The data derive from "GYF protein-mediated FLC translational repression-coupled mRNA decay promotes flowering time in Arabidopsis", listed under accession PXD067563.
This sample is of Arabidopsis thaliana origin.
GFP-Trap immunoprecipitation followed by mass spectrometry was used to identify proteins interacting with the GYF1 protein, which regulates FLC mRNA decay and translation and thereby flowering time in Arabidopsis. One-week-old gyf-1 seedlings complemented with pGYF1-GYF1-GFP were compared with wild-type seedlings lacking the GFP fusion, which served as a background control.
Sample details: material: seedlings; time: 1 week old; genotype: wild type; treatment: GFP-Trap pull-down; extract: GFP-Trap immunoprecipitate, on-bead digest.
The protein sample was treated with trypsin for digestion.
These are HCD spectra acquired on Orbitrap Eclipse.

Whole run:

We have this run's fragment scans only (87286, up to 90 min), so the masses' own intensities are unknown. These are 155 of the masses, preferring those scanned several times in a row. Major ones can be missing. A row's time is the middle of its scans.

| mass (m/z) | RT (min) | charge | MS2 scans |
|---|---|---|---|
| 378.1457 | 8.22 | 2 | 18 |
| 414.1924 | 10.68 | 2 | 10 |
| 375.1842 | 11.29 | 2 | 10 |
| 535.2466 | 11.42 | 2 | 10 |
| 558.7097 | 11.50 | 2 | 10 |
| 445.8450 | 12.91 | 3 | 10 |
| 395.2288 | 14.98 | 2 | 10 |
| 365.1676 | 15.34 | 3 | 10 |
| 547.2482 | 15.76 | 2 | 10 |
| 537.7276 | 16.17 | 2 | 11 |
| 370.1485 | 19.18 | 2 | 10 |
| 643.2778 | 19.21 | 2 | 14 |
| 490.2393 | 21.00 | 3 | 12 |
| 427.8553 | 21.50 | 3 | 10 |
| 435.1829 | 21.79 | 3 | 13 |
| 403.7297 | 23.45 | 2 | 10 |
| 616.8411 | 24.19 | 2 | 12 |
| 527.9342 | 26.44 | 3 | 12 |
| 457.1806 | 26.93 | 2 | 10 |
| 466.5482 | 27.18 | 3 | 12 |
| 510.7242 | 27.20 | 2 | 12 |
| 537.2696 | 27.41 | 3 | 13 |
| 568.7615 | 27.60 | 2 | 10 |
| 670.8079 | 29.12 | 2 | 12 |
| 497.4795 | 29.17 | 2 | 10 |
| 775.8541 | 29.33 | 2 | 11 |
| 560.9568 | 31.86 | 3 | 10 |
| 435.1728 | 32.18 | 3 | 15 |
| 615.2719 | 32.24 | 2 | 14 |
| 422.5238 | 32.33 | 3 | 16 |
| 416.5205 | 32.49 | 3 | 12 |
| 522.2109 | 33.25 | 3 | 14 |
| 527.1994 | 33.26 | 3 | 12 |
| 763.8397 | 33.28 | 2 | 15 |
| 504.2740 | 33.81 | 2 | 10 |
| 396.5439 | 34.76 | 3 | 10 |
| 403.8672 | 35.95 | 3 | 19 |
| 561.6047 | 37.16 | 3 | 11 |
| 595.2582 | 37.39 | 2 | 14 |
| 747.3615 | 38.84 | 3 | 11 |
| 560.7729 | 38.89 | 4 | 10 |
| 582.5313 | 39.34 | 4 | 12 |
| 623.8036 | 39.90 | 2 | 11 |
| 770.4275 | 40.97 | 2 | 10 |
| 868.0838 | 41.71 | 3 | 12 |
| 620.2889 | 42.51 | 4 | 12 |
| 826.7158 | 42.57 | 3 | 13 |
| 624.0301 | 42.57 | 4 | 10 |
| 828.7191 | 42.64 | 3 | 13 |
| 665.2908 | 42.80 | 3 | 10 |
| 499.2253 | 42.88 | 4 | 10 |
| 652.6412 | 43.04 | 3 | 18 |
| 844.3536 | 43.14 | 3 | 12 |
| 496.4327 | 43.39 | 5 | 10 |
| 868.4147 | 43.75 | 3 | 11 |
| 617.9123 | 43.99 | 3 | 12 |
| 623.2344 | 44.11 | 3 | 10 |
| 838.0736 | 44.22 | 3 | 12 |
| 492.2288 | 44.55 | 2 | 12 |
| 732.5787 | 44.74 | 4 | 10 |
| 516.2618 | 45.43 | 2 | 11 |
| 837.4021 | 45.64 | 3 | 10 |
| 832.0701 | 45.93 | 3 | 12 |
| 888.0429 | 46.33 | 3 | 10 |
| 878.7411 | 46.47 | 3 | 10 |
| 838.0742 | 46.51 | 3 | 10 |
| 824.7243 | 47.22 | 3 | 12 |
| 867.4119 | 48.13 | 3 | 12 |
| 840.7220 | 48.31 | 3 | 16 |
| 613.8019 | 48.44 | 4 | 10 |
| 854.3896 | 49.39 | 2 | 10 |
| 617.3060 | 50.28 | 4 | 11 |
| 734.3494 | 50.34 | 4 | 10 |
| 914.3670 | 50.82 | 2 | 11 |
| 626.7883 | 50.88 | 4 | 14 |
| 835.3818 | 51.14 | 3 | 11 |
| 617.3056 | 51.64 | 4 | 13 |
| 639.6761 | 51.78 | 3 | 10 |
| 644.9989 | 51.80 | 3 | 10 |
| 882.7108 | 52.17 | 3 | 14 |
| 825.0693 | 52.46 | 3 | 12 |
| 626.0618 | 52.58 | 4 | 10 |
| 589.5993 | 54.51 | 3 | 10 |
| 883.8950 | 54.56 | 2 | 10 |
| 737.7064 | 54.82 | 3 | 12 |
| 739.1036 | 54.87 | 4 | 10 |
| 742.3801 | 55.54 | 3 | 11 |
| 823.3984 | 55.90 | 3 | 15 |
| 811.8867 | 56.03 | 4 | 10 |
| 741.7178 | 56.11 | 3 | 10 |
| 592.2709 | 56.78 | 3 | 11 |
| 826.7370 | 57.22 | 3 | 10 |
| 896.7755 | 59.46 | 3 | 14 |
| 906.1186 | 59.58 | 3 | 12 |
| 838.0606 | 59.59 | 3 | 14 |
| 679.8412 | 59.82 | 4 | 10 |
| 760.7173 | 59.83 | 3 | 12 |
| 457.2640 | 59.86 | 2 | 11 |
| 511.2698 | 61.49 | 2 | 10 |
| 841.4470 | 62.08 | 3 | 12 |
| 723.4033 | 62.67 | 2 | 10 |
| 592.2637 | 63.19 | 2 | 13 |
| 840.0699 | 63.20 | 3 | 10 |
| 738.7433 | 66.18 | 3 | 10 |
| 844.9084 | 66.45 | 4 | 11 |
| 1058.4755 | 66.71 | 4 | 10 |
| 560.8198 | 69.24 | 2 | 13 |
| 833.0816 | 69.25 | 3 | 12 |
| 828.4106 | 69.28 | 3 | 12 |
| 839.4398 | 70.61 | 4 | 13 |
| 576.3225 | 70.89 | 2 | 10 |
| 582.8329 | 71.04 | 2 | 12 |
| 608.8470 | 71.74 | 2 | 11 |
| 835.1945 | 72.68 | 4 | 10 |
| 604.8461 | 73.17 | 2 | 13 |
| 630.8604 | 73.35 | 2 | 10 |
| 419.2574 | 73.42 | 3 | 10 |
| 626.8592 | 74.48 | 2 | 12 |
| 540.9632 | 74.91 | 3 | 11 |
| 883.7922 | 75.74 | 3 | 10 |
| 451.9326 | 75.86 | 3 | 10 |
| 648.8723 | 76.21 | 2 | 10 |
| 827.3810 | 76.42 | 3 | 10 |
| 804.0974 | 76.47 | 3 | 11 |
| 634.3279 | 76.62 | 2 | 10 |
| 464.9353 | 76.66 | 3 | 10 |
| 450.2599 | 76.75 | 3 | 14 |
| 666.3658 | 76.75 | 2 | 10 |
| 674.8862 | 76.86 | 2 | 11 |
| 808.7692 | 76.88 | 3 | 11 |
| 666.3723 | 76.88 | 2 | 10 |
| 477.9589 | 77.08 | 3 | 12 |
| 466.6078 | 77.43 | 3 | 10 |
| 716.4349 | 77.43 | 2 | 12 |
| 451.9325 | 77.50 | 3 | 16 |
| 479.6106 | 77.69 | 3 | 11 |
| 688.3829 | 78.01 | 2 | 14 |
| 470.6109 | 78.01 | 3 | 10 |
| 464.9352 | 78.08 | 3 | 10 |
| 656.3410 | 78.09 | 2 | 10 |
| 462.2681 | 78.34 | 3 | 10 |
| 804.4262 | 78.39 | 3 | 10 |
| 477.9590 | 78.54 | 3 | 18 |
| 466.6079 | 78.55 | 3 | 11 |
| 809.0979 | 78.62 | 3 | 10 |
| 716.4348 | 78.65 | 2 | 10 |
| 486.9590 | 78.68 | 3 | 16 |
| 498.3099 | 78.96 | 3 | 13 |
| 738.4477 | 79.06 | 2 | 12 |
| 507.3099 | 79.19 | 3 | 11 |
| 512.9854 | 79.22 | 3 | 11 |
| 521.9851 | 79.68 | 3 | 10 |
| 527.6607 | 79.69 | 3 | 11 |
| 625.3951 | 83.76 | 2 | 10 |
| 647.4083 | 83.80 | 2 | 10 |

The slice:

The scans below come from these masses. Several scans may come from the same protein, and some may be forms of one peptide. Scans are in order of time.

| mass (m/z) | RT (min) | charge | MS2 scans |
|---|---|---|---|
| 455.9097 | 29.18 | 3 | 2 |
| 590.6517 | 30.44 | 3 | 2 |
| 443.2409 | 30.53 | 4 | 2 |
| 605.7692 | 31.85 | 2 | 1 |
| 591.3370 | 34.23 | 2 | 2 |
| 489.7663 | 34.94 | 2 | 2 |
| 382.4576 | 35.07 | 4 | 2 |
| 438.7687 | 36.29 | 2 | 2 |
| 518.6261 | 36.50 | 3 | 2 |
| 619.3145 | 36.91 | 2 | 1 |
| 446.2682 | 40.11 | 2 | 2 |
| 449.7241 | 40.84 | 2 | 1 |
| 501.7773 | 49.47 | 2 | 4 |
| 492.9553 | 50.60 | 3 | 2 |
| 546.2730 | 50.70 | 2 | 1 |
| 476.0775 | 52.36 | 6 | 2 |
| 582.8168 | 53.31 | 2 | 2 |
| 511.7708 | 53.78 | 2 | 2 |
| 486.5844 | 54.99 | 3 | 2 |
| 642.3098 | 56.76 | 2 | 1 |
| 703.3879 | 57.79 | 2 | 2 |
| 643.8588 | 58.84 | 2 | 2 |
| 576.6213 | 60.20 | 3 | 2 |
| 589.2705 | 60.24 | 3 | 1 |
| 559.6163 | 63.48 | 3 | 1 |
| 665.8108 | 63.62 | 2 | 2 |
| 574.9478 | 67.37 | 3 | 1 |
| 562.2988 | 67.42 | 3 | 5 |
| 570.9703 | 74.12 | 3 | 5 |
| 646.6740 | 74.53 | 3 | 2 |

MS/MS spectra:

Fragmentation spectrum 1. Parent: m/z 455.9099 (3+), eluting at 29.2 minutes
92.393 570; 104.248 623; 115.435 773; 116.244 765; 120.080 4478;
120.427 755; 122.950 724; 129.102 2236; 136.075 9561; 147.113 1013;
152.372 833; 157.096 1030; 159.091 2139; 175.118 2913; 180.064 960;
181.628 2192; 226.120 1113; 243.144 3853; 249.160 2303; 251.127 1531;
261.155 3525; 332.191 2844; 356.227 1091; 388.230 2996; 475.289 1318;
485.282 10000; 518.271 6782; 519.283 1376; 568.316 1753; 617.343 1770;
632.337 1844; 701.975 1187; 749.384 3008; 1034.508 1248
Plausible peptides:
* KQVETYVWANK (prob. 99%)
Source protein: Protein AIG2 B (AIG2B, Q9MBH2)
Assignments: 120.08 = b(2)-H2O^2, 129.10 = y(1)-H2O, 136.08 = imm Y, 147.11 = y(1), 159.09 = imm W, 243.14 = b(4)^2, 251.13 = y(4)-NH3^2, 261.16 = y(2), 332.19 = y(3), 356.23 = b(3), 518.27 = y(4), 568.32 = b(5)-H2O, 617.34 = y(5), 749.38 = b(6)

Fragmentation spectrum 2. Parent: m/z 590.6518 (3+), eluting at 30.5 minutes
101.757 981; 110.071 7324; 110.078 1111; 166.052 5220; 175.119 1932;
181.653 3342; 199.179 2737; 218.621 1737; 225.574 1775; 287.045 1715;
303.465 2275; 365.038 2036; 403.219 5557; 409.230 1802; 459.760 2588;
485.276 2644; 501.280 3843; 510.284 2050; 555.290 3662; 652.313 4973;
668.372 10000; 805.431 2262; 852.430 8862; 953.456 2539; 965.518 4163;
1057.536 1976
Plausible peptides:
* SRPDVLHLTVNEHPR (prob. 99%)
Source protein: Nitrilase 1 (NIT1, P32961)
Assignments: 110.07 = imm H, 175.12 = y(1), 403.22 = b(7)^2, 409.23 = y(3), 459.76 = b(8)^2, 501.28 = b(9)-H2O^2, 510.28 = b(9)^2, 555.29 = b(5), 652.31 = y(5), 668.37 = b(6), 805.43 = b(7), 852.43 = y(7), 965.52 = y(8)

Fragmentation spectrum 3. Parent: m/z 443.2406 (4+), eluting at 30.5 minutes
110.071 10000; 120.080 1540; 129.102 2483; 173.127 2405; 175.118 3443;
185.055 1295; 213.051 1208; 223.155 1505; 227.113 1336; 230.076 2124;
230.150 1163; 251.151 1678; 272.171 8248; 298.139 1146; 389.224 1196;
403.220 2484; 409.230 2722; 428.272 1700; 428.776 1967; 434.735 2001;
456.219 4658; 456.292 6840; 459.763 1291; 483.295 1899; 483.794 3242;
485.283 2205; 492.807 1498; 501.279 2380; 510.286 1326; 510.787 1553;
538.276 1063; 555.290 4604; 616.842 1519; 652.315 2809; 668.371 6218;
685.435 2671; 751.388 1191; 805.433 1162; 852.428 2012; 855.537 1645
The same neutral mass as scan 2, in a different charge state and at about the same time. Recurring here: that scan's b(7), b(7)^2, b(8)^2, b(9)^2, y(1), y(3), y(5) and y(7).
Plausible peptides:
* SRPDVLHLTVNEHPR (prob. 99%)
Source protein: Nitrilase 1 (NIT1, P32961)
Assignments: 110.07 = imm H, 175.12 = y(1), 223.16 = internal-LH-CO, 227.11 = b(2)-NH3, 251.15 = internal-LH, 272.17 = y(2), 403.22 = b(7)^2, 409.23 = y(3), 456.22 = b(4), 459.76 = b(8)^2, 501.28 = b(9)-H2O^2, 510.29 = b(9)^2, 510.79 = b(9)^2 13C, 538.28 = y(4), 555.29 = b(5), 616.84 = b(11)^2, 652.32 = y(5), 668.37 = b(6), 751.39 = y(6), 805.43 = b(7), 852.43 = y(7)

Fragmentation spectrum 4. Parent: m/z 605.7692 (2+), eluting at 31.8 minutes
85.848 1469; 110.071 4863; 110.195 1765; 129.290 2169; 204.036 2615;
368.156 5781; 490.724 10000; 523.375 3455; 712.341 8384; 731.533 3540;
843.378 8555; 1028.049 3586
Plausible peptides:
* TEHMFFGADR (prob. 90%)
Source protein: Pyruvate, phosphate dikinase 1, chloroplastic (PPDK, O23404)
Assignments: 110.07 = imm H, 368.16 = b(3), 490.72 = y(8)^2, 712.34 = y(6), 843.38 = y(7)

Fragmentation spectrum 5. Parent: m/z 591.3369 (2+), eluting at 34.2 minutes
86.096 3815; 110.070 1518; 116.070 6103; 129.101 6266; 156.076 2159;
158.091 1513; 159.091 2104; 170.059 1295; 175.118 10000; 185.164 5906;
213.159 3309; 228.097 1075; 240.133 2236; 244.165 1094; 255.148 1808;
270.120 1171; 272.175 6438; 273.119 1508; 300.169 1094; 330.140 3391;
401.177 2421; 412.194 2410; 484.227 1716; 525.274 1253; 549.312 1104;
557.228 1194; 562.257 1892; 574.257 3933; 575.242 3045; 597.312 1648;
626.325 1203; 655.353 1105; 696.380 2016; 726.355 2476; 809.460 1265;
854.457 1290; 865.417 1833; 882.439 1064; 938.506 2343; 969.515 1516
Plausible peptides:
* IVAQHFLEKP (prob. 99%)
Source protein: Oxalate--CoA ligase (AAE3, Q9SMT7)
Assignments: 86.10 = imm L/I, 110.07 = imm H, 116.07 = y(1), 185.16 = a(2), 213.16 = b(2), 244.17 = y(2), 484.23 = internal-AQHF, 549.31 = b(5), 696.38 = b(6), 809.46 = b(7), 938.51 = b(8), 969.52 = y(8)

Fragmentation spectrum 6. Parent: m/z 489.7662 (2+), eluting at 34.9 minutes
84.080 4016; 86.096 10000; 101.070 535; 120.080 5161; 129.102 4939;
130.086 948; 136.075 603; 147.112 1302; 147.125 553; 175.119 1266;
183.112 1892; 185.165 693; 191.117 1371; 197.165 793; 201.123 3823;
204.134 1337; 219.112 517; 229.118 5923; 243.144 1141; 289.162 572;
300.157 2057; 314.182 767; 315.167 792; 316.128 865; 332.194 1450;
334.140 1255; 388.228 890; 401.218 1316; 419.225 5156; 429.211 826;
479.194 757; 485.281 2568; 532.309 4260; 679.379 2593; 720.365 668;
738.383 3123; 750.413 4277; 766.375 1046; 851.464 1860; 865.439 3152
Plausible peptides:
* LDAFLSQGK (prob. 99%)
Source protein: UTP--glucose-1-phosphate uridylyltransferase 1 (UGP1, P57751)
Assignments: 84.08 = imm K-NH3, 86.10 = imm L/I, 101.07 = imm Q, 120.08 = imm F, 129.10 = y(1)-H2O, 130.09 = y(1)-NH3, 147.11 = y(1), 191.12 = internal-AF-CO, 201.12 = a(2), 204.13 = y(2), 219.11 = internal-AF, 229.12 = b(2), 300.16 = b(3), 314.18 = y(3)-H2O, 315.17 = y(3)-NH3, 332.19 = y(3), 334.14 = internal-DAF, 401.22 = y(4)-H2O, 419.23 = y(4), 429.21 = b(4)-H2O, 532.31 = y(5), 679.38 = y(6), 750.41 = y(7), 865.44 = y(8)

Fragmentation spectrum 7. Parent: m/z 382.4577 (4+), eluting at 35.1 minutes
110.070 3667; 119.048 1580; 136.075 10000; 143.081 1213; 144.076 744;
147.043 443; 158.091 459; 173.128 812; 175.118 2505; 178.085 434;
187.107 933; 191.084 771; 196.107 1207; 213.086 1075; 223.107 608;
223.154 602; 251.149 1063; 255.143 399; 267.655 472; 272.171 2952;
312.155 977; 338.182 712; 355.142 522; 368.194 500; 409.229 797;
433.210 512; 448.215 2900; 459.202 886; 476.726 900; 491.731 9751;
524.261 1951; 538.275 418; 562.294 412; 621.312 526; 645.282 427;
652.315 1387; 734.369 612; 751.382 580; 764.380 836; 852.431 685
Compared with scan 3, this peptide measures about 243.13 Da lighter. Shared peaks include scan 3's y(1), y(2), y(3), y(4), y(5), y(6) and y(7). Shifted by that mass: scan 3's b(4) to 213.09 (b(2) here), b(5) to 312.16 (b(3) here), b(7) to 562.29 (b(5) here).
Plausible peptides:
* PDVLHLTVNEHPR (prob. 99%)
Source protein: Nitrilase 1 (NIT1, P32961)
Assignments: 110.07 = imm H, 158.09 = y(1)-NH3, 175.12 = y(1), 213.09 = b(2), 255.14 = y(2)-NH3, 272.17 = y(2), 312.16 = b(3), 368.19 = y(9)^3, 409.23 = y(3), 538.28 = y(4), 562.29 = b(5), 652.32 = y(5), 751.38 = y(6), 852.43 = y(7)

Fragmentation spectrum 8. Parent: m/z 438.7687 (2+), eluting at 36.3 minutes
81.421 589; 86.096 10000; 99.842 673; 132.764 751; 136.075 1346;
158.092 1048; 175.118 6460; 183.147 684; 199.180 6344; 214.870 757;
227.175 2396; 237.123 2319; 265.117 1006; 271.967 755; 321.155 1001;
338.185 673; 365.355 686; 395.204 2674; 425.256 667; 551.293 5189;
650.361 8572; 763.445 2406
Plausible peptides:
* ILVGVGYR (prob. 99%)
Source protein: Large ribosomal subunit protein uL6c (RPL6, O23049)
Assignments: 86.10 = imm L/I, 136.08 = imm Y, 158.09 = y(1)-NH3, 175.12 = y(1), 199.18 = a(2), 227.18 = b(2), 321.16 = y(2)-NH3, 338.19 = y(2), 395.20 = y(3), 551.29 = y(5), 650.36 = y(6), 763.45 = y(7)

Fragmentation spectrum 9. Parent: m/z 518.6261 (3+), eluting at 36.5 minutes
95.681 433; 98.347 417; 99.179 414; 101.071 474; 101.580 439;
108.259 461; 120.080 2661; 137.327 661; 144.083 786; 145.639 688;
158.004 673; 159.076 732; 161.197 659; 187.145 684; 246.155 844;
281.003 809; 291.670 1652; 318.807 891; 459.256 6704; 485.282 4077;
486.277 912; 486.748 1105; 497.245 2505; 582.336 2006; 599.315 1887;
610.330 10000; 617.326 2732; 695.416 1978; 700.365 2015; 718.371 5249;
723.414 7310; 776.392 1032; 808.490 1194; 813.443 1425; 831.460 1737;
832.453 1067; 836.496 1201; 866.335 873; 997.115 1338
Plausible peptides:
* ERPNLLITGTPGTGK (prob. 90%)
Source protein: Adenylate kinase isoenzyme 6 homolog (AAK6, Q9FJI1)
Assignments: 159.08 = internal-TG, 459.26 = y(5), 497.25 = b(4), 582.34 = a(5), 599.32 = y(7)-H2O, 610.33 = b(5), 617.33 = y(7), 695.42 = a(6), 700.37 = y(8)-H2O, 718.37 = y(8), 723.41 = b(6), 813.44 = y(9)-H2O, 831.46 = y(9), 836.50 = b(7)

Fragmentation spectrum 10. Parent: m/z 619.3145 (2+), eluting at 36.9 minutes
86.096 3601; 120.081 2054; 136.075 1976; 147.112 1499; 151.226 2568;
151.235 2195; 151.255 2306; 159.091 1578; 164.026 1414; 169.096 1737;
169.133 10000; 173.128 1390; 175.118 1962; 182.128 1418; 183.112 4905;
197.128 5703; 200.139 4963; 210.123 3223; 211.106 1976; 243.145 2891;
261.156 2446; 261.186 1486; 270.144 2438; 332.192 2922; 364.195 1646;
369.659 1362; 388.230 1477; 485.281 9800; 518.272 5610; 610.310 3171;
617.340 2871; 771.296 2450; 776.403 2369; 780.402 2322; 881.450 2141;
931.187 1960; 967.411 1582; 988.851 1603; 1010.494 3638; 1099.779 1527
Compared with scan 1, the neutral mass is about 128.09 Da lighter. The peaks in common include scan 1's y(1), y(2), y(3), y(4) and y(5).
Plausible peptides:
* QVETYVWANK (prob. 99%)
Source protein: Protein AIG2 B (AIG2B, Q9MBH2)
Assignments: 136.08 = imm Y, 147.11 = y(1), 159.09 = imm W, 200.14 = a(2), 210.12 = b(2)-H2O, 211.11 = b(2)-NH3, 243.15 = y(2)-H2O, 261.16 = y(2), 332.19 = y(3), 518.27 = y(4), 610.31 = prec-H2O^2, 617.34 = y(5), 780.40 = y(6), 881.45 = y(7), 1010.49 = y(8)

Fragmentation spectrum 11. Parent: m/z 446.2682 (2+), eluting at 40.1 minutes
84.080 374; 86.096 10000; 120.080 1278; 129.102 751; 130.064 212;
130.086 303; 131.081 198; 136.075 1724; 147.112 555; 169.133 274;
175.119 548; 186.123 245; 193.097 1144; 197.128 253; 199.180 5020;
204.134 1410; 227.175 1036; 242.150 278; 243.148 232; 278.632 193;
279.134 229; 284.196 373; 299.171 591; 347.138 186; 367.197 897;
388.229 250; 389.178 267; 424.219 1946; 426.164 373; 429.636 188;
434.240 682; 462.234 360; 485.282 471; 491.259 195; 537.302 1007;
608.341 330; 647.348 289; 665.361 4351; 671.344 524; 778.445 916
Plausible peptides:
* LLGALGYGK (prob. 99%)
Source protein: Ribonucleoside-diphosphate reductase small chain C (TSO2, Q9LSD0)
Assignments: 84.08 = imm K-NH3, 86.10 = imm L/I, 129.10 = y(1)-H2O, 130.09 = y(1)-NH3, 136.08 = imm Y, 147.11 = y(1), 186.12 = y(2)-H2O, 199.18 = a(2), 204.13 = y(2), 227.18 = b(2), 242.15 = internal-LGA, 284.20 = b(3), 299.17 = internal-GALG, 367.20 = y(3), 424.22 = y(4), 537.30 = y(5), 608.34 = y(6), 665.36 = y(7), 778.45 = y(8)

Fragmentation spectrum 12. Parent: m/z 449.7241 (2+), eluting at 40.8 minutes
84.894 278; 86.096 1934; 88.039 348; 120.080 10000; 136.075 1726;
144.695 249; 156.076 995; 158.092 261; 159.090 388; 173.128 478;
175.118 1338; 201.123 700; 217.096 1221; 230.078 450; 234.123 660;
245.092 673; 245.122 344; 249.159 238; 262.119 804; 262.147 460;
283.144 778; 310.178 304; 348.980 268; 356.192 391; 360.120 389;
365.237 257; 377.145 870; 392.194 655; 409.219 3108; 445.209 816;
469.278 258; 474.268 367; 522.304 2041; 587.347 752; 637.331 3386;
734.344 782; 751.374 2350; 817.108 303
Plausible peptides:
* FNDIFSR (prob. 99%)
Source protein: Methylthioalkylmalate synthase 3, chloroplastic (MAM3, Q9FN52)
Assignments: 86.10 = imm L/I, 88.04 = imm D, 120.08 = imm F, 158.09 = y(1)-NH3, 175.12 = y(1), 230.08 = internal-ND, 234.12 = a(2), 245.09 = b(2)-NH3, 245.12 = y(2)-NH3, 262.12 = b(2), 262.15 = y(2), 360.12 = b(3)-NH3, 377.15 = b(3), 392.19 = y(3)-NH3, 409.22 = y(3), 522.30 = y(4), 637.33 = y(5), 734.34 = y(6)-NH3, 751.37 = y(6)

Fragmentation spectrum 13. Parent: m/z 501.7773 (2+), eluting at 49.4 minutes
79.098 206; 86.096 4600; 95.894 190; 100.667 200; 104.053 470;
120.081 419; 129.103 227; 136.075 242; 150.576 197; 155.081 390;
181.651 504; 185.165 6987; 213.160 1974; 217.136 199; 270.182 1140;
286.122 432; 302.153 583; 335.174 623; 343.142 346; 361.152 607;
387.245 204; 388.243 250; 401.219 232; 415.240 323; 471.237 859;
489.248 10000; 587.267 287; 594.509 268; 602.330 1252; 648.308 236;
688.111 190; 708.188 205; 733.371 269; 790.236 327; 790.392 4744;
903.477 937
Plausible peptides:
* VLGMIPGMGK (prob. 99%)
Source protein: Signal recognition particle subunit SRP54, chloroplastic (FFC, P37107)
Assignments: 86.10 = imm L/I, 104.05 = imm M, 129.10 = y(1)-H2O, 155.08 = internal-PG, 185.17 = a(2), 213.16 = b(2), 270.18 = b(3), 286.12 = internal-PGM, 302.15 = internal-LGM, 335.17 = y(3), 343.14 = internal-PGMG, 401.22 = b(4), 415.24 = internal-LGMI, 489.25 = y(5), 602.33 = y(6), 733.37 = y(7), 790.39 = y(8), 903.48 = y(9)

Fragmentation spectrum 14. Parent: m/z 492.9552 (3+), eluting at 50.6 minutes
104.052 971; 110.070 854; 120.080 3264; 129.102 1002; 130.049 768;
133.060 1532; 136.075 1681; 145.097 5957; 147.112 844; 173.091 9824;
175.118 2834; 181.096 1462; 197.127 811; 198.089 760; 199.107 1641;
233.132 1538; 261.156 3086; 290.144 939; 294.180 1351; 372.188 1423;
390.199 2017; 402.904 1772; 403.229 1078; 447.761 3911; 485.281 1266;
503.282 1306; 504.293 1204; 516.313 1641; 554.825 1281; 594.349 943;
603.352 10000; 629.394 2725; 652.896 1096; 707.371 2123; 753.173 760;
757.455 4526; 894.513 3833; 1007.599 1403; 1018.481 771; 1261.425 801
Plausible peptides:
* TAVPTIHQIILDR (prob. 99%)
Source protein: Oxalate--CoA ligase (AAE3, Q9SMT7)
Assignments: 110.07 = imm H, 145.10 = a(2), 173.09 = b(2), 175.12 = y(1), 181.10 = internal-PT-H2O, 197.13 = internal-VP, 199.11 = internal-PT, 290.14 = y(2), 403.23 = y(3), 447.76 = y(7)^2, 516.31 = y(4), 554.83 = y(9)^2, 603.35 = y(10)^2, 629.39 = y(5), 757.46 = y(6), 894.51 = y(7), 1007.60 = y(8)

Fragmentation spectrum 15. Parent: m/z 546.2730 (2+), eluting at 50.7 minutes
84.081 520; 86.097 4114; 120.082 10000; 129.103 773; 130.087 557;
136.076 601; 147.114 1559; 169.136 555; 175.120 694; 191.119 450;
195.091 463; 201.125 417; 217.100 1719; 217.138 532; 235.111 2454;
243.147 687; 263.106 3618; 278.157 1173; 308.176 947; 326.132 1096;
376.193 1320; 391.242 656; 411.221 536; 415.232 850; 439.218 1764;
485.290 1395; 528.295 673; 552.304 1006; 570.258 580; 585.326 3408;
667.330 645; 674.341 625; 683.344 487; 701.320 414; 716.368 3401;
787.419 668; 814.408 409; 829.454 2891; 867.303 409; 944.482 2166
Plausible peptides:
* FDLMGHIMK (prob. 99%)
Source protein: Pullulanase 1, chloroplastic (PU1, Q8GTR4)
Assignments: 84.08 = imm K-NH3, 86.10 = imm L/I, 120.08 = imm F, 129.10 = y(1)-H2O, 130.09 = y(1)-NH3, 147.11 = y(1), 195.09 = internal-GH, 235.11 = a(2), 263.11 = b(2), 278.16 = y(2), 308.18 = internal-GHI, 326.13 = internal-MGH, 376.19 = b(3), 391.24 = y(3), 415.23 = y(7)^2, 439.22 = internal-LMGH, 585.33 = y(5), 701.32 = b(6), 716.37 = y(6), 814.41 = b(7), 829.45 = y(7), 944.48 = y(8)

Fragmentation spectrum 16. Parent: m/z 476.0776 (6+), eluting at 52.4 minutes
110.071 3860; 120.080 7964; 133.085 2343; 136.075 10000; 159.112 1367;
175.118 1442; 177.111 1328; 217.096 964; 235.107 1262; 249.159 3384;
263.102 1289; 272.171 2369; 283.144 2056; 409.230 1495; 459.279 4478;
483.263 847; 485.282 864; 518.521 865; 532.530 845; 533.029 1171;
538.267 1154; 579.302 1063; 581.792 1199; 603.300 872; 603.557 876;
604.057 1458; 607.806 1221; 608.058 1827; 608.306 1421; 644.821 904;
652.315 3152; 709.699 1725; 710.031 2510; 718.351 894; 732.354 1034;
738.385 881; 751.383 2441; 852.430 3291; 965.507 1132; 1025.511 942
Against scan 2, this peptide measures about 1081.49 Da heavier. Recurring here: scan 2's y(1), y(3), y(5), y(7) and y(8).
Plausible peptides:
* LYFDSVGHYSRPDVLHLTVNEHPR (prob. 90%)
Source protein: Nitrilase 1 (NIT1, P32961)
Assignments: 110.07 = imm H, 120.08 = imm F, 136.08 = imm Y, 175.12 = y(1), 235.11 = internal-FD-CO, 249.16 = a(2), 263.10 = internal-FD, 272.17 = y(2), 409.23 = y(3), 483.26 = y(8)^2, 538.27 = y(4), 652.32 = y(5), 709.70 = y(18)^3, 710.03 = y(18)^3 13C, 751.38 = y(6), 852.43 = y(7), 965.51 = y(8)

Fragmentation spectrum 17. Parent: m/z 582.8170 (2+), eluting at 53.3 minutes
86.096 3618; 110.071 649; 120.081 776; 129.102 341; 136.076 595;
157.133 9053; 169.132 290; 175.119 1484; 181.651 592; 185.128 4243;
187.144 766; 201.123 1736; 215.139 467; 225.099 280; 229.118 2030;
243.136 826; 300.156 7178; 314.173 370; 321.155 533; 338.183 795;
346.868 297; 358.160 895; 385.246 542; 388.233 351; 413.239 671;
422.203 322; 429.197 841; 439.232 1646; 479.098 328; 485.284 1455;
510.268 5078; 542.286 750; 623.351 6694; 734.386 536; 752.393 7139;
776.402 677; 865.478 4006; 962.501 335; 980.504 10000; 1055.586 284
Plausible peptides:
* ALDLEIATYR (prob. 75%)
* ALDIEIATYR (prob. 20%)
Source protein: Keratin, type II cytoskeletal 1 (KRT1, P04264, Homo sapiens) (or a close relative), a common contaminant
Assignments (top candidate): 86.10 = imm L/I, 136.08 = imm Y, 157.13 = a(2), 175.12 = y(1), 185.13 = b(2), 201.12 = internal-LD-CO, 215.14 = internal-LE-CO, 229.12 = internal-LD, 243.14 = internal-LE, 300.16 = b(3), 314.17 = internal-EIA, 321.16 = y(2)-NH3, 338.18 = y(2), 358.16 = internal-DLE, 385.25 = a(4), 413.24 = b(4), 422.20 = y(3)-NH3, 439.23 = y(3), 510.27 = y(4), 542.29 = b(5), 623.35 = y(5), 734.39 = y(6)-H2O, 752.39 = y(6), 865.48 = y(7), 962.50 = y(8)-H2O, 980.50 = y(8)

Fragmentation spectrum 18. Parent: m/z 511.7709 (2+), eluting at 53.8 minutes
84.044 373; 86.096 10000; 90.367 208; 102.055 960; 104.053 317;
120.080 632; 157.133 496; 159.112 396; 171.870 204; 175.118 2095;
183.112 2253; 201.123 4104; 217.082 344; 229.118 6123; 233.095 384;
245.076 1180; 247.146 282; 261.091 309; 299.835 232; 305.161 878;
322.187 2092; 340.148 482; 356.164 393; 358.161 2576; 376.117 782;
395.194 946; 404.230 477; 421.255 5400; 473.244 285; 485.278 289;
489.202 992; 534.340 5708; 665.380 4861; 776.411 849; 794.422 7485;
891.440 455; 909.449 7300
Plausible peptides:
* LDEMIVFR (prob. 99%)
Source protein: Chaperone protein ClpC1, chloroplastic (CLPC1, Q9FI56) (or a close relative)
Assignments: 84.04 = imm E-H2O, 86.10 = imm L/I, 102.06 = imm E, 104.05 = imm M, 120.08 = imm F, 175.12 = y(1), 201.12 = a(2), 217.08 = internal-DE-CO, 229.12 = b(2), 233.10 = internal-EM-CO, 245.08 = internal-DE, 247.15 = internal-VF, 261.09 = internal-EM, 305.16 = y(2)-NH3, 322.19 = y(2), 340.15 = b(3)-H2O, 358.16 = b(3), 376.12 = internal-DEM, 404.23 = y(3)-NH3, 421.26 = y(3), 473.24 = internal-EMIV, 489.20 = b(4), 534.34 = y(4), 665.38 = y(5), 776.41 = y(6)-H2O, 794.42 = y(6), 891.44 = y(7)-H2O, 909.45 = y(7)

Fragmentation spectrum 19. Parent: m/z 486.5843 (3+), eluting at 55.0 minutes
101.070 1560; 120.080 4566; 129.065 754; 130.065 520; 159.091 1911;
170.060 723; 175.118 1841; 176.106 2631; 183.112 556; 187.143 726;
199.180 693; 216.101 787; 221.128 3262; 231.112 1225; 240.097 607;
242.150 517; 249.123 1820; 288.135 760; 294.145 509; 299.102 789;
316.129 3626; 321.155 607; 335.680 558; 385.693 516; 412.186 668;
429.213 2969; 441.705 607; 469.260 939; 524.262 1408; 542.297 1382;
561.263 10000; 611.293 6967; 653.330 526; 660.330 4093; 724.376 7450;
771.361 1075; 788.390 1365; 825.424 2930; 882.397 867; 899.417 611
Plausible peptides:
* WELLQQVDT[-18.0106]STR (prob. 30%)
* WELLQQVDTST[-18.0106]R (prob. 30%)
* WELLQQVD[-18.0106]TSTR (prob. 20%)
* WELLQQVDTS[-18.0106]TR (prob. 10%)
Source protein: Keratin, type II cytoskeletal 1 (KRT1, P04264, Homo sapiens) (or a close relative), a common contaminant
Assignments (top candidate): 101.07 = imm Q, 159.09 = imm W, 175.12 = y(1), 242.15 = internal-LQ, 288.14 = a(2), 316.13 = b(2), 385.69 = y(7)-H2O^2, 429.21 = b(3), 542.30 = b(4), 561.26 = y(5), 653.33 = b(5)-NH3, 660.33 = y(6), 771.36 = y(7)-NH3, 788.39 = y(7), 899.42 = y(8)-NH3

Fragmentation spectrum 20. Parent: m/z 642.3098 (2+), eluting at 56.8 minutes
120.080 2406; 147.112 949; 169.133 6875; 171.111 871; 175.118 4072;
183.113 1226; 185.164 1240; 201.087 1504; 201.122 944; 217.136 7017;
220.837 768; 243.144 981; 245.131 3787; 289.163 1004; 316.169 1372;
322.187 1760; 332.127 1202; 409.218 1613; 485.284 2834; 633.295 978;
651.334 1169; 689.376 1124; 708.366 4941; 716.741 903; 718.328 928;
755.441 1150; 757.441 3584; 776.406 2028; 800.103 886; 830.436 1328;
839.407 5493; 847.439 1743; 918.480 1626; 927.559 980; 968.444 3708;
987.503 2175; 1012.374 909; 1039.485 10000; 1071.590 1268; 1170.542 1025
Plausible peptides:
* LMAEMGLESFR (prob. 99%)
Source protein: Beta-glucosidase 7 (BGLU7, Q9LZJ1) (or a close relative)
Assignments: 120.08 = imm F, 171.11 = internal-GL, 175.12 = y(1), 201.09 = internal-AE, 217.14 = a(2), 245.13 = b(2), 316.17 = b(3), 322.19 = y(2), 332.13 = internal-MAE, 409.22 = y(3), 633.30 = prec-H2O^2, 708.37 = y(6), 839.41 = y(7), 968.44 = y(8), 1039.49 = y(9)

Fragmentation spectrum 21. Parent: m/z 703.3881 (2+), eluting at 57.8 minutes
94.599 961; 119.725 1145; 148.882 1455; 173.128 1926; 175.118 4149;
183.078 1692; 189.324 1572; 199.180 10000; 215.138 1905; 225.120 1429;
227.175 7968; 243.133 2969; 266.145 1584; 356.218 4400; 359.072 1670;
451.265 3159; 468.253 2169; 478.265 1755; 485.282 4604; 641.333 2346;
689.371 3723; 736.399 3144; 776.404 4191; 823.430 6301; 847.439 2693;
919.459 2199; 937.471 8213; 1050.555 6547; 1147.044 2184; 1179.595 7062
Plausible peptides:
* ILELNSGVEYLR (prob. 99%)
Source protein: Indole-3-acetic acid-amido synthetase GH3.10 (GH3.10, Q9ZNS2)
Assignments: 175.12 = y(1), 199.18 = a(2), 215.14 = internal-LE-CO, 227.18 = b(2), 243.13 = internal-LE, 356.22 = b(3), 451.27 = y(3), 736.40 = y(6), 823.43 = y(7), 919.46 = y(8)-H2O, 937.47 = y(8), 1050.56 = y(9), 1179.60 = y(10)

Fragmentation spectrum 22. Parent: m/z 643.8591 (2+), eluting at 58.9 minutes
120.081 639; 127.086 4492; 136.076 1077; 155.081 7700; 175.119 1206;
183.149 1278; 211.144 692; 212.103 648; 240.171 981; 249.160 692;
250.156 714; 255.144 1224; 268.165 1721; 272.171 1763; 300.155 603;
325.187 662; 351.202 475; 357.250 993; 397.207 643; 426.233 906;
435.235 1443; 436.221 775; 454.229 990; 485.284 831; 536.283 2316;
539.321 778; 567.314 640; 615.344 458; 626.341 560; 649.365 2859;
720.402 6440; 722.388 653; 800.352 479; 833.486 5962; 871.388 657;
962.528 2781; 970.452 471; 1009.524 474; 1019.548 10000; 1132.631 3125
Plausible peptides:
* GPLGELALTYPR (prob. 99%)
Source protein: Large ribosomal subunit protein uL6c (RPL6, O23049)
Assignments: 127.09 = a(2), 136.08 = imm Y, 155.08 = b(2), 175.12 = y(1), 183.15 = internal-PL-CO, 211.14 = internal-PL, 240.17 = a(3), 250.16 = b(3)-H2O, 255.14 = y(2)-NH3, 268.17 = b(3), 272.17 = y(2), 300.16 = internal-LGE, 325.19 = b(4), 397.21 = internal-PLGE, 426.23 = a(5), 435.24 = y(3), 436.22 = b(5)-H2O, 454.23 = b(5), 536.28 = y(4), 539.32 = a(6), 567.31 = b(6), 615.34 = y(11)^2, 649.37 = y(5), 720.40 = y(6), 833.49 = y(7), 962.53 = y(8), 1019.55 = y(9), 1132.63 = y(10)

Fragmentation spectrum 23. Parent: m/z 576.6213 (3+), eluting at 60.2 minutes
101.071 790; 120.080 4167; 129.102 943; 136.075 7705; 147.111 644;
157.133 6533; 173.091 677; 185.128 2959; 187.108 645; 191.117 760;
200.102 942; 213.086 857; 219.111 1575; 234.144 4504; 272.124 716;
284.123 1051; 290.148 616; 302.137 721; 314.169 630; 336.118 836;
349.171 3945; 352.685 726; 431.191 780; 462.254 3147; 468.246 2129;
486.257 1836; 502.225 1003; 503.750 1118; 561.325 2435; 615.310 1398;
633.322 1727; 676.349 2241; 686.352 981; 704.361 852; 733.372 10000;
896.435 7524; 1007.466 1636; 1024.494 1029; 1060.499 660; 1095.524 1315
Plausible peptides:
* ALETAFAQYGDVIDSK (prob. 99%)
Source protein: Glycine-rich RNA-binding protein 7 (RBG7, Q03250)
Assignments: 101.07 = imm Q, 120.08 = imm F, 129.10 = y(1)-H2O, 136.08 = imm Y, 147.11 = y(1), 157.13 = a(2), 173.09 = internal-TA, 185.13 = b(2), 191.12 = internal-AF-CO, 200.10 = internal-AQ, 219.11 = internal-AF, 234.14 = y(2), 272.12 = internal-GDV, 290.15 = internal-AFA, 314.17 = b(3), 336.12 = internal-YGD, 349.17 = y(3), 462.25 = y(4), 468.25 = b(5)-H2O, 486.26 = b(5), 503.75 = y(9)-H2O^2, 561.33 = y(5), 615.31 = b(6)-H2O, 633.32 = b(6), 676.35 = y(6), 686.35 = b(7)-H2O, 704.36 = b(7), 733.37 = y(7), 896.44 = y(8), 1007.47 = y(9)-NH3, 1024.49 = y(9), 1095.52 = y(10)

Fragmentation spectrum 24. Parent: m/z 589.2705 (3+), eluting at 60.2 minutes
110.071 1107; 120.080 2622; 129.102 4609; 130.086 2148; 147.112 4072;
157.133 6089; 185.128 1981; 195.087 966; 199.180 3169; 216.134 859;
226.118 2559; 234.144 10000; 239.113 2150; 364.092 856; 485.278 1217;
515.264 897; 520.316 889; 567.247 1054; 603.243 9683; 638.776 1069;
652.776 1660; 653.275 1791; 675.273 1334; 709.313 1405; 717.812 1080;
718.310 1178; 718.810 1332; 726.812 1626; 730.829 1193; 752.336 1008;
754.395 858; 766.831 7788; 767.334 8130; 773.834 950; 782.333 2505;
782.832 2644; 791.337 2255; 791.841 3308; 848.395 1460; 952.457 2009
Plausible peptides:
* ALETAFAQYGDVIDSK, carrying a calcium ion in place of two protons (+37.947 Da) at an undetermined site (prob. 40%)
Source protein: Glycine-rich RNA-binding protein 7 (RBG7, Q03250), if the peptide is right
Assignments: 120.08 = imm F, 129.10 = y(1)-H2O, 130.09 = y(1)-NH3, 147.11 = y(1), 157.13 = a(2), 185.13 = b(2), 216.13 = y(2)-H2O, 234.14 = y(2), 717.81 = y(13)-H2O^2, 718.31 = y(13)-NH3^2, 718.81 = y(13)-NH3^2 13C, 726.81 = y(13)^2, 782.33 = y(14)-H2O^2, 782.83 = y(14)-NH3^2, 791.34 = y(14)^2, 791.84 = y(14)^2 13C

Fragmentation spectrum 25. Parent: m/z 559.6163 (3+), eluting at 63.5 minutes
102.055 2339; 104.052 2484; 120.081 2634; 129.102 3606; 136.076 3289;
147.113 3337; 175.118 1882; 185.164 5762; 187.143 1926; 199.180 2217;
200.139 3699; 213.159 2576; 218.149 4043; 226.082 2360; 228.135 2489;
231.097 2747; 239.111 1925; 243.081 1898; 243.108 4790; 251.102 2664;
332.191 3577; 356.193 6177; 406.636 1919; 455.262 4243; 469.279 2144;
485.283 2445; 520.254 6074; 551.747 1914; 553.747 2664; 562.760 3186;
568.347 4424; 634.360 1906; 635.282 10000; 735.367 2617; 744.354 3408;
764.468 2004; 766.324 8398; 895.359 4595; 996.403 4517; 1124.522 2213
Plausible peptides:
* VLNQLLTEMDGMNAK (prob. 99%)
Source protein: Cell division control protein 48 homolog A (CDC48A, P54609) (or a close relative)
Assignments: 102.06 = imm E, 104.05 = imm M, 129.10 = y(1)-H2O, 147.11 = y(1), 185.16 = a(2), 200.14 = y(2)-H2O, 213.16 = b(2), 218.15 = y(2), 228.14 = internal-LN, 231.10 = internal-TE, 243.11 = internal-NQ, 332.19 = y(3), 356.19 = internal-LNQ, 455.26 = b(4), 469.28 = internal-LNQL, 520.25 = y(5), 568.35 = b(5), 635.28 = y(6), 764.47 = b(7)-H2O, 766.32 = y(7), 895.36 = y(8), 996.40 = y(9)

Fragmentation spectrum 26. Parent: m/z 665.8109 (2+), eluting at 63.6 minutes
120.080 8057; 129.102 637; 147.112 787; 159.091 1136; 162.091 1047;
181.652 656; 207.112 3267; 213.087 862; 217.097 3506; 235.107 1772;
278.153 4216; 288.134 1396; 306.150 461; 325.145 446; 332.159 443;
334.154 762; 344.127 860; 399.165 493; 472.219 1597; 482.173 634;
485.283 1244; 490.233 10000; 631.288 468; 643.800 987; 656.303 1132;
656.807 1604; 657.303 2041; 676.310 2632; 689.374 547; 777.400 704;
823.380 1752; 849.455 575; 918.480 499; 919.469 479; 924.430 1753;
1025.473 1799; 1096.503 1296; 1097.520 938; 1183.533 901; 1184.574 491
Plausible peptides:
* FSATTFWPDMK (prob. 99%)
Source protein: Oxalate--CoA ligase (AAE3, Q9SMT7)
Assignments: 120.08 = imm F, 129.10 = y(1)-H2O, 147.11 = y(1), 159.09 = imm W, 207.11 = a(2), 213.09 = internal-PD, 217.10 = b(2)-H2O, 235.11 = b(2), 278.15 = y(2), 288.13 = b(3)-H2O, 334.15 = internal-FW, 344.13 = internal-PDM, 399.17 = internal-WPD, 472.22 = y(4)-H2O, 490.23 = y(4), 656.81 = prec-H2O^2, 657.30 = prec-NH3^2, 676.31 = y(5), 823.38 = y(6), 924.43 = y(7), 1025.47 = y(8), 1096.50 = y(9), 1183.53 = y(10)

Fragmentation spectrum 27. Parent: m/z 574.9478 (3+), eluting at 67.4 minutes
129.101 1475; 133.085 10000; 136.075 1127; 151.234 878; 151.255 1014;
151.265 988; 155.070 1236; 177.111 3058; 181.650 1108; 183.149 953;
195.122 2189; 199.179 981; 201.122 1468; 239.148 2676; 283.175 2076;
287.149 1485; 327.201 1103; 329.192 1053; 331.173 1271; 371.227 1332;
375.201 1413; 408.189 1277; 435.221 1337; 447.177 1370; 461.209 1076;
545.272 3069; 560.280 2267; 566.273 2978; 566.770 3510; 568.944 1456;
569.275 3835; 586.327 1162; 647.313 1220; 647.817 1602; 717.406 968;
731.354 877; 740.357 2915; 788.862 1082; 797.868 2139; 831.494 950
Plausible peptides:
* KDWGVPGDLFGALPGR + a calcium ion in place of two protons (+37.947 Da) (site open) (prob. 40%)
Source protein: Peroxiredoxin Q, chloroplastic (PRXQ, Q9LU86), if the peptide is right
Assignments: 329.19 = y(3), 447.18 = b(8)^2, 568.94 = prec-H2O^3, 569.28 = y(11)^2, 647.31 = y(13)^2, 647.82 = y(13)^2 13C, 717.41 = y(7), 731.35 = y(14)-H2O^2, 740.36 = y(14)^2, 788.86 = y(15)-H2O^2, 797.87 = y(15)^2

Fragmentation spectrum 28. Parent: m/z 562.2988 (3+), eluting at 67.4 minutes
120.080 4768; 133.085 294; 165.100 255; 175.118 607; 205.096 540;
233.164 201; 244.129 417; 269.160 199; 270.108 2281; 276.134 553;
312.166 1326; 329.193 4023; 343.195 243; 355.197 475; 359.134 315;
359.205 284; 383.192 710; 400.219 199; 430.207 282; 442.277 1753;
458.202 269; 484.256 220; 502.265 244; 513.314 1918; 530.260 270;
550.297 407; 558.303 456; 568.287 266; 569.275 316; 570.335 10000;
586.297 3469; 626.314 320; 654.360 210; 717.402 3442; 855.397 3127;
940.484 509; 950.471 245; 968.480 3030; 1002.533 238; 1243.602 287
Plausible peptides:
* KDWGVPGDLFGALPGR (prob. 99%)
Source protein: Peroxiredoxin Q, chloroplastic (PRXQ, Q9LU86)
Assignments: 120.08 = imm F, 165.10 = y(3)^2, 175.12 = y(1), 205.10 = internal-FG, 244.13 = b(2), 270.11 = internal-PGD, 276.13 = internal-FGA, 312.17 = y(3)-NH3, 329.19 = y(3), 359.13 = internal-DWG, 359.21 = y(7)^2, 383.19 = internal-PGDL, 430.21 = b(3), 442.28 = y(4), 458.20 = internal-DWGV, 513.31 = y(5), 530.26 = internal-PGDLF, 550.30 = y(11)^2, 558.30 = a(5), 568.29 = b(5)-H2O, 569.28 = b(5)-NH3, 570.34 = y(6), 586.30 = b(5), 717.40 = y(7), 855.40 = b(8), 940.48 = a(9), 950.47 = b(9)-H2O, 968.48 = b(9), 1002.53 = y(10), 1243.60 = b(12)

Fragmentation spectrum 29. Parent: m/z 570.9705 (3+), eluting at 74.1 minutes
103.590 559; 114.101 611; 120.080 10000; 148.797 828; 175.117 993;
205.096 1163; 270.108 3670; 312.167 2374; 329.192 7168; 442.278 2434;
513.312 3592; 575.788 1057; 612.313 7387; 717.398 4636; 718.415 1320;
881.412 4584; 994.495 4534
Plausible peptides:
* [+26.0157]-KDWGVPGDLFGALPGR (prob. 35%)
Source protein: Peroxiredoxin Q, chloroplastic (PRXQ, Q9LU86), if the peptide is right
Assignments: 120.08 = imm F, 175.12 = y(1), 205.10 = internal-FG, 270.11 = internal-PGD, 312.17 = y(3)-NH3, 329.19 = y(3), 442.28 = y(4), 513.31 = y(5), 612.31 = b(5), 717.40 = y(7), 881.41 = b(8), 994.50 = b(9)

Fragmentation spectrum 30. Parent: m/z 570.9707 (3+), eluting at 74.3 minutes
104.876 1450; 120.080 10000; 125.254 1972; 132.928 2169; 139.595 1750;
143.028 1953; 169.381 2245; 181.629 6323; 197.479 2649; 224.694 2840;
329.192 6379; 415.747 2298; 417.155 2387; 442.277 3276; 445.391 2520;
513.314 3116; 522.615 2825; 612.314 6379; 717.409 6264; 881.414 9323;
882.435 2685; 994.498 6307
Plausible peptides:
* [+26.0157]-KDWGVPGDLFGALPGR (prob. 30%)
Source protein: Peroxiredoxin Q, chloroplastic (PRXQ, Q9LU86), if the peptide is right
Assignments: 120.08 = imm F, 329.19 = y(3), 415.75 = y(8)^2, 442.28 = y(4), 513.31 = y(5), 612.31 = b(5), 717.41 = y(7), 881.41 = b(8), 994.50 = b(9)

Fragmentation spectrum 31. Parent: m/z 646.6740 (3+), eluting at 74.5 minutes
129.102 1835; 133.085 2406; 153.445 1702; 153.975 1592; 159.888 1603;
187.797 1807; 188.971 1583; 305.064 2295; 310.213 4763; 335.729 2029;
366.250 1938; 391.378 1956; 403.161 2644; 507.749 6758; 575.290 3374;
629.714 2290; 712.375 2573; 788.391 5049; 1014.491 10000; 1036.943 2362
Plausible peptides:
* MVDGVPLVIPEVNPEAMK (prob. 90%)
Source protein: aspartate-semialdehyde dehydrogenase (AT9943_LOCUS1275, A0A7G2DQT5)
Assignments: 129.10 = y(1)-H2O, 310.21 = internal-VPL, 403.16 = b(4), 507.75 = y(9)^2, 575.29 = y(5), 712.38 = b(7), 788.39 = y(7), 1014.49 = y(9)

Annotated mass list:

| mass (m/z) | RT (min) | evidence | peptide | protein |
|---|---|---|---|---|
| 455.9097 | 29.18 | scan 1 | KQVETYVWANK | AIG2B |
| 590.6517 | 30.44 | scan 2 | SRPDVLHLTVNEHPR | NIT1 |
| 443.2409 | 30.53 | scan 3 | SRPDVLHLTVNEHPR | NIT1 |
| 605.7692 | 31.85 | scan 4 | TEHMFFGADR | PPDK |
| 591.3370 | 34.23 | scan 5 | IVAQHFLEKP | AAE3 |
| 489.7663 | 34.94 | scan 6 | LDAFLSQGK | UGP1 |
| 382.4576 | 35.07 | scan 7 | PDVLHLTVNEHPR | NIT1 |
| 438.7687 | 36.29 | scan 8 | ILVGVGYR | RPL6 |
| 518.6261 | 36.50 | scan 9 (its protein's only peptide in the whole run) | ERPNLLITGTPGTGK | AAK6 (rests on one peptide) |
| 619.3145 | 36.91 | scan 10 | QVETYVWANK | AIG2B |
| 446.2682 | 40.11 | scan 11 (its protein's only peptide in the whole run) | LLGALGYGK | TSO2 (rests on one peptide) |
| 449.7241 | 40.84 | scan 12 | FNDIFSR | MAM3 |
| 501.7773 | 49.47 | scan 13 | VLGMIPGMGK | FFC |
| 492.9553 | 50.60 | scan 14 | TAVPTIHQIILDR | AAE3 |
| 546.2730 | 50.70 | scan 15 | FDLMGHIMK | PU1 |
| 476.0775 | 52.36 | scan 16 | LYFDSVGHYSRPDVLHLTVNEHPR | NIT1 |
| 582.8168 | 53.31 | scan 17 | ALDLEIATYR (I or L uncertain) | KRT1 of Homo sapiens (or a close relative), a contaminant |
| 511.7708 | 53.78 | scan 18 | LDEMIVFR | CLPC1 (or a close relative) |
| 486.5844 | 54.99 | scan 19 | WELLQQVDT[-18.0106]STR (site uncertain) | KRT1 of Homo sapiens (or a close relative), a contaminant |
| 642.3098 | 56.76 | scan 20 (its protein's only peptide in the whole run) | LMAEMGLESFR | BGLU7 (or a close relative) (rests on one peptide) |
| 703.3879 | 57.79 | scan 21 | ILELNSGVEYLR | GH3.10 |
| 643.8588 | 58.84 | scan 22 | GPLGELALTYPR | RPL6 |
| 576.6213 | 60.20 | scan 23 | ALETAFAQYGDVIDSK | RBG7 |
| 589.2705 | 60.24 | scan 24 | ALETAFAQYGDVIDSK and a calcium ion in place of two protons (+37.947 Da), position not fixed by the fragments (only a guess) | RBG7, if the peptide is right |
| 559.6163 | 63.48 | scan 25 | VLNQLLTEMDGMNAK | CDC48A (or a close relative) |
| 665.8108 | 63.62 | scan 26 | FSATTFWPDMK | AAE3 |
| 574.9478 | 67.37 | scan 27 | KDWGVPGDLFGALPGR + a calcium ion in place of two protons (+37.947 Da) (site open) (only a guess) | PRXQ, if the peptide is right |
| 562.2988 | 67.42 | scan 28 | KDWGVPGDLFGALPGR | PRXQ |
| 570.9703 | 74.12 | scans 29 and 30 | [+26.0157]-KDWGVPGDLFGALPGR (only a guess) | PRXQ, if the peptide is right |
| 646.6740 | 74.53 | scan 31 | MVDGVPLVIPEVNPEAMK | aspartate-semialdehyde dehydrogenase (A0A7G2DQT5) |

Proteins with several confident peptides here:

- Scans 1 and 10: 2 peptides of Protein AIG2 B (AIG2B, Q9MBH2). These scans cover residues 103-113 of its 169 residues.
- Scans 2, 3, 7 and 16: 3 peptides of Nitrilase 1 (NIT1, P32961). These scans cover residues 305-328 of its 346 residues.
- Scans 5, 14 and 26: 3 peptides of Oxalate--CoA ligase (AAE3, Q9SMT7). These scans cover residues 240-250, 258-270 and 505-514 of its 514 residues.
- Scans 8 and 22: 2 peptides of Large ribosomal subunit protein uL6c (RPL6, O23049). These scans cover residues 70-81 and 131-138 of its 223 residues.
- Scans 17 and 19: 2 peptides of Keratin, type II cytoskeletal 1 (KRT1, P04264, Homo sapiens), a common contaminant. These scans cover residues 212-223 and 474-483 of its 644 residues.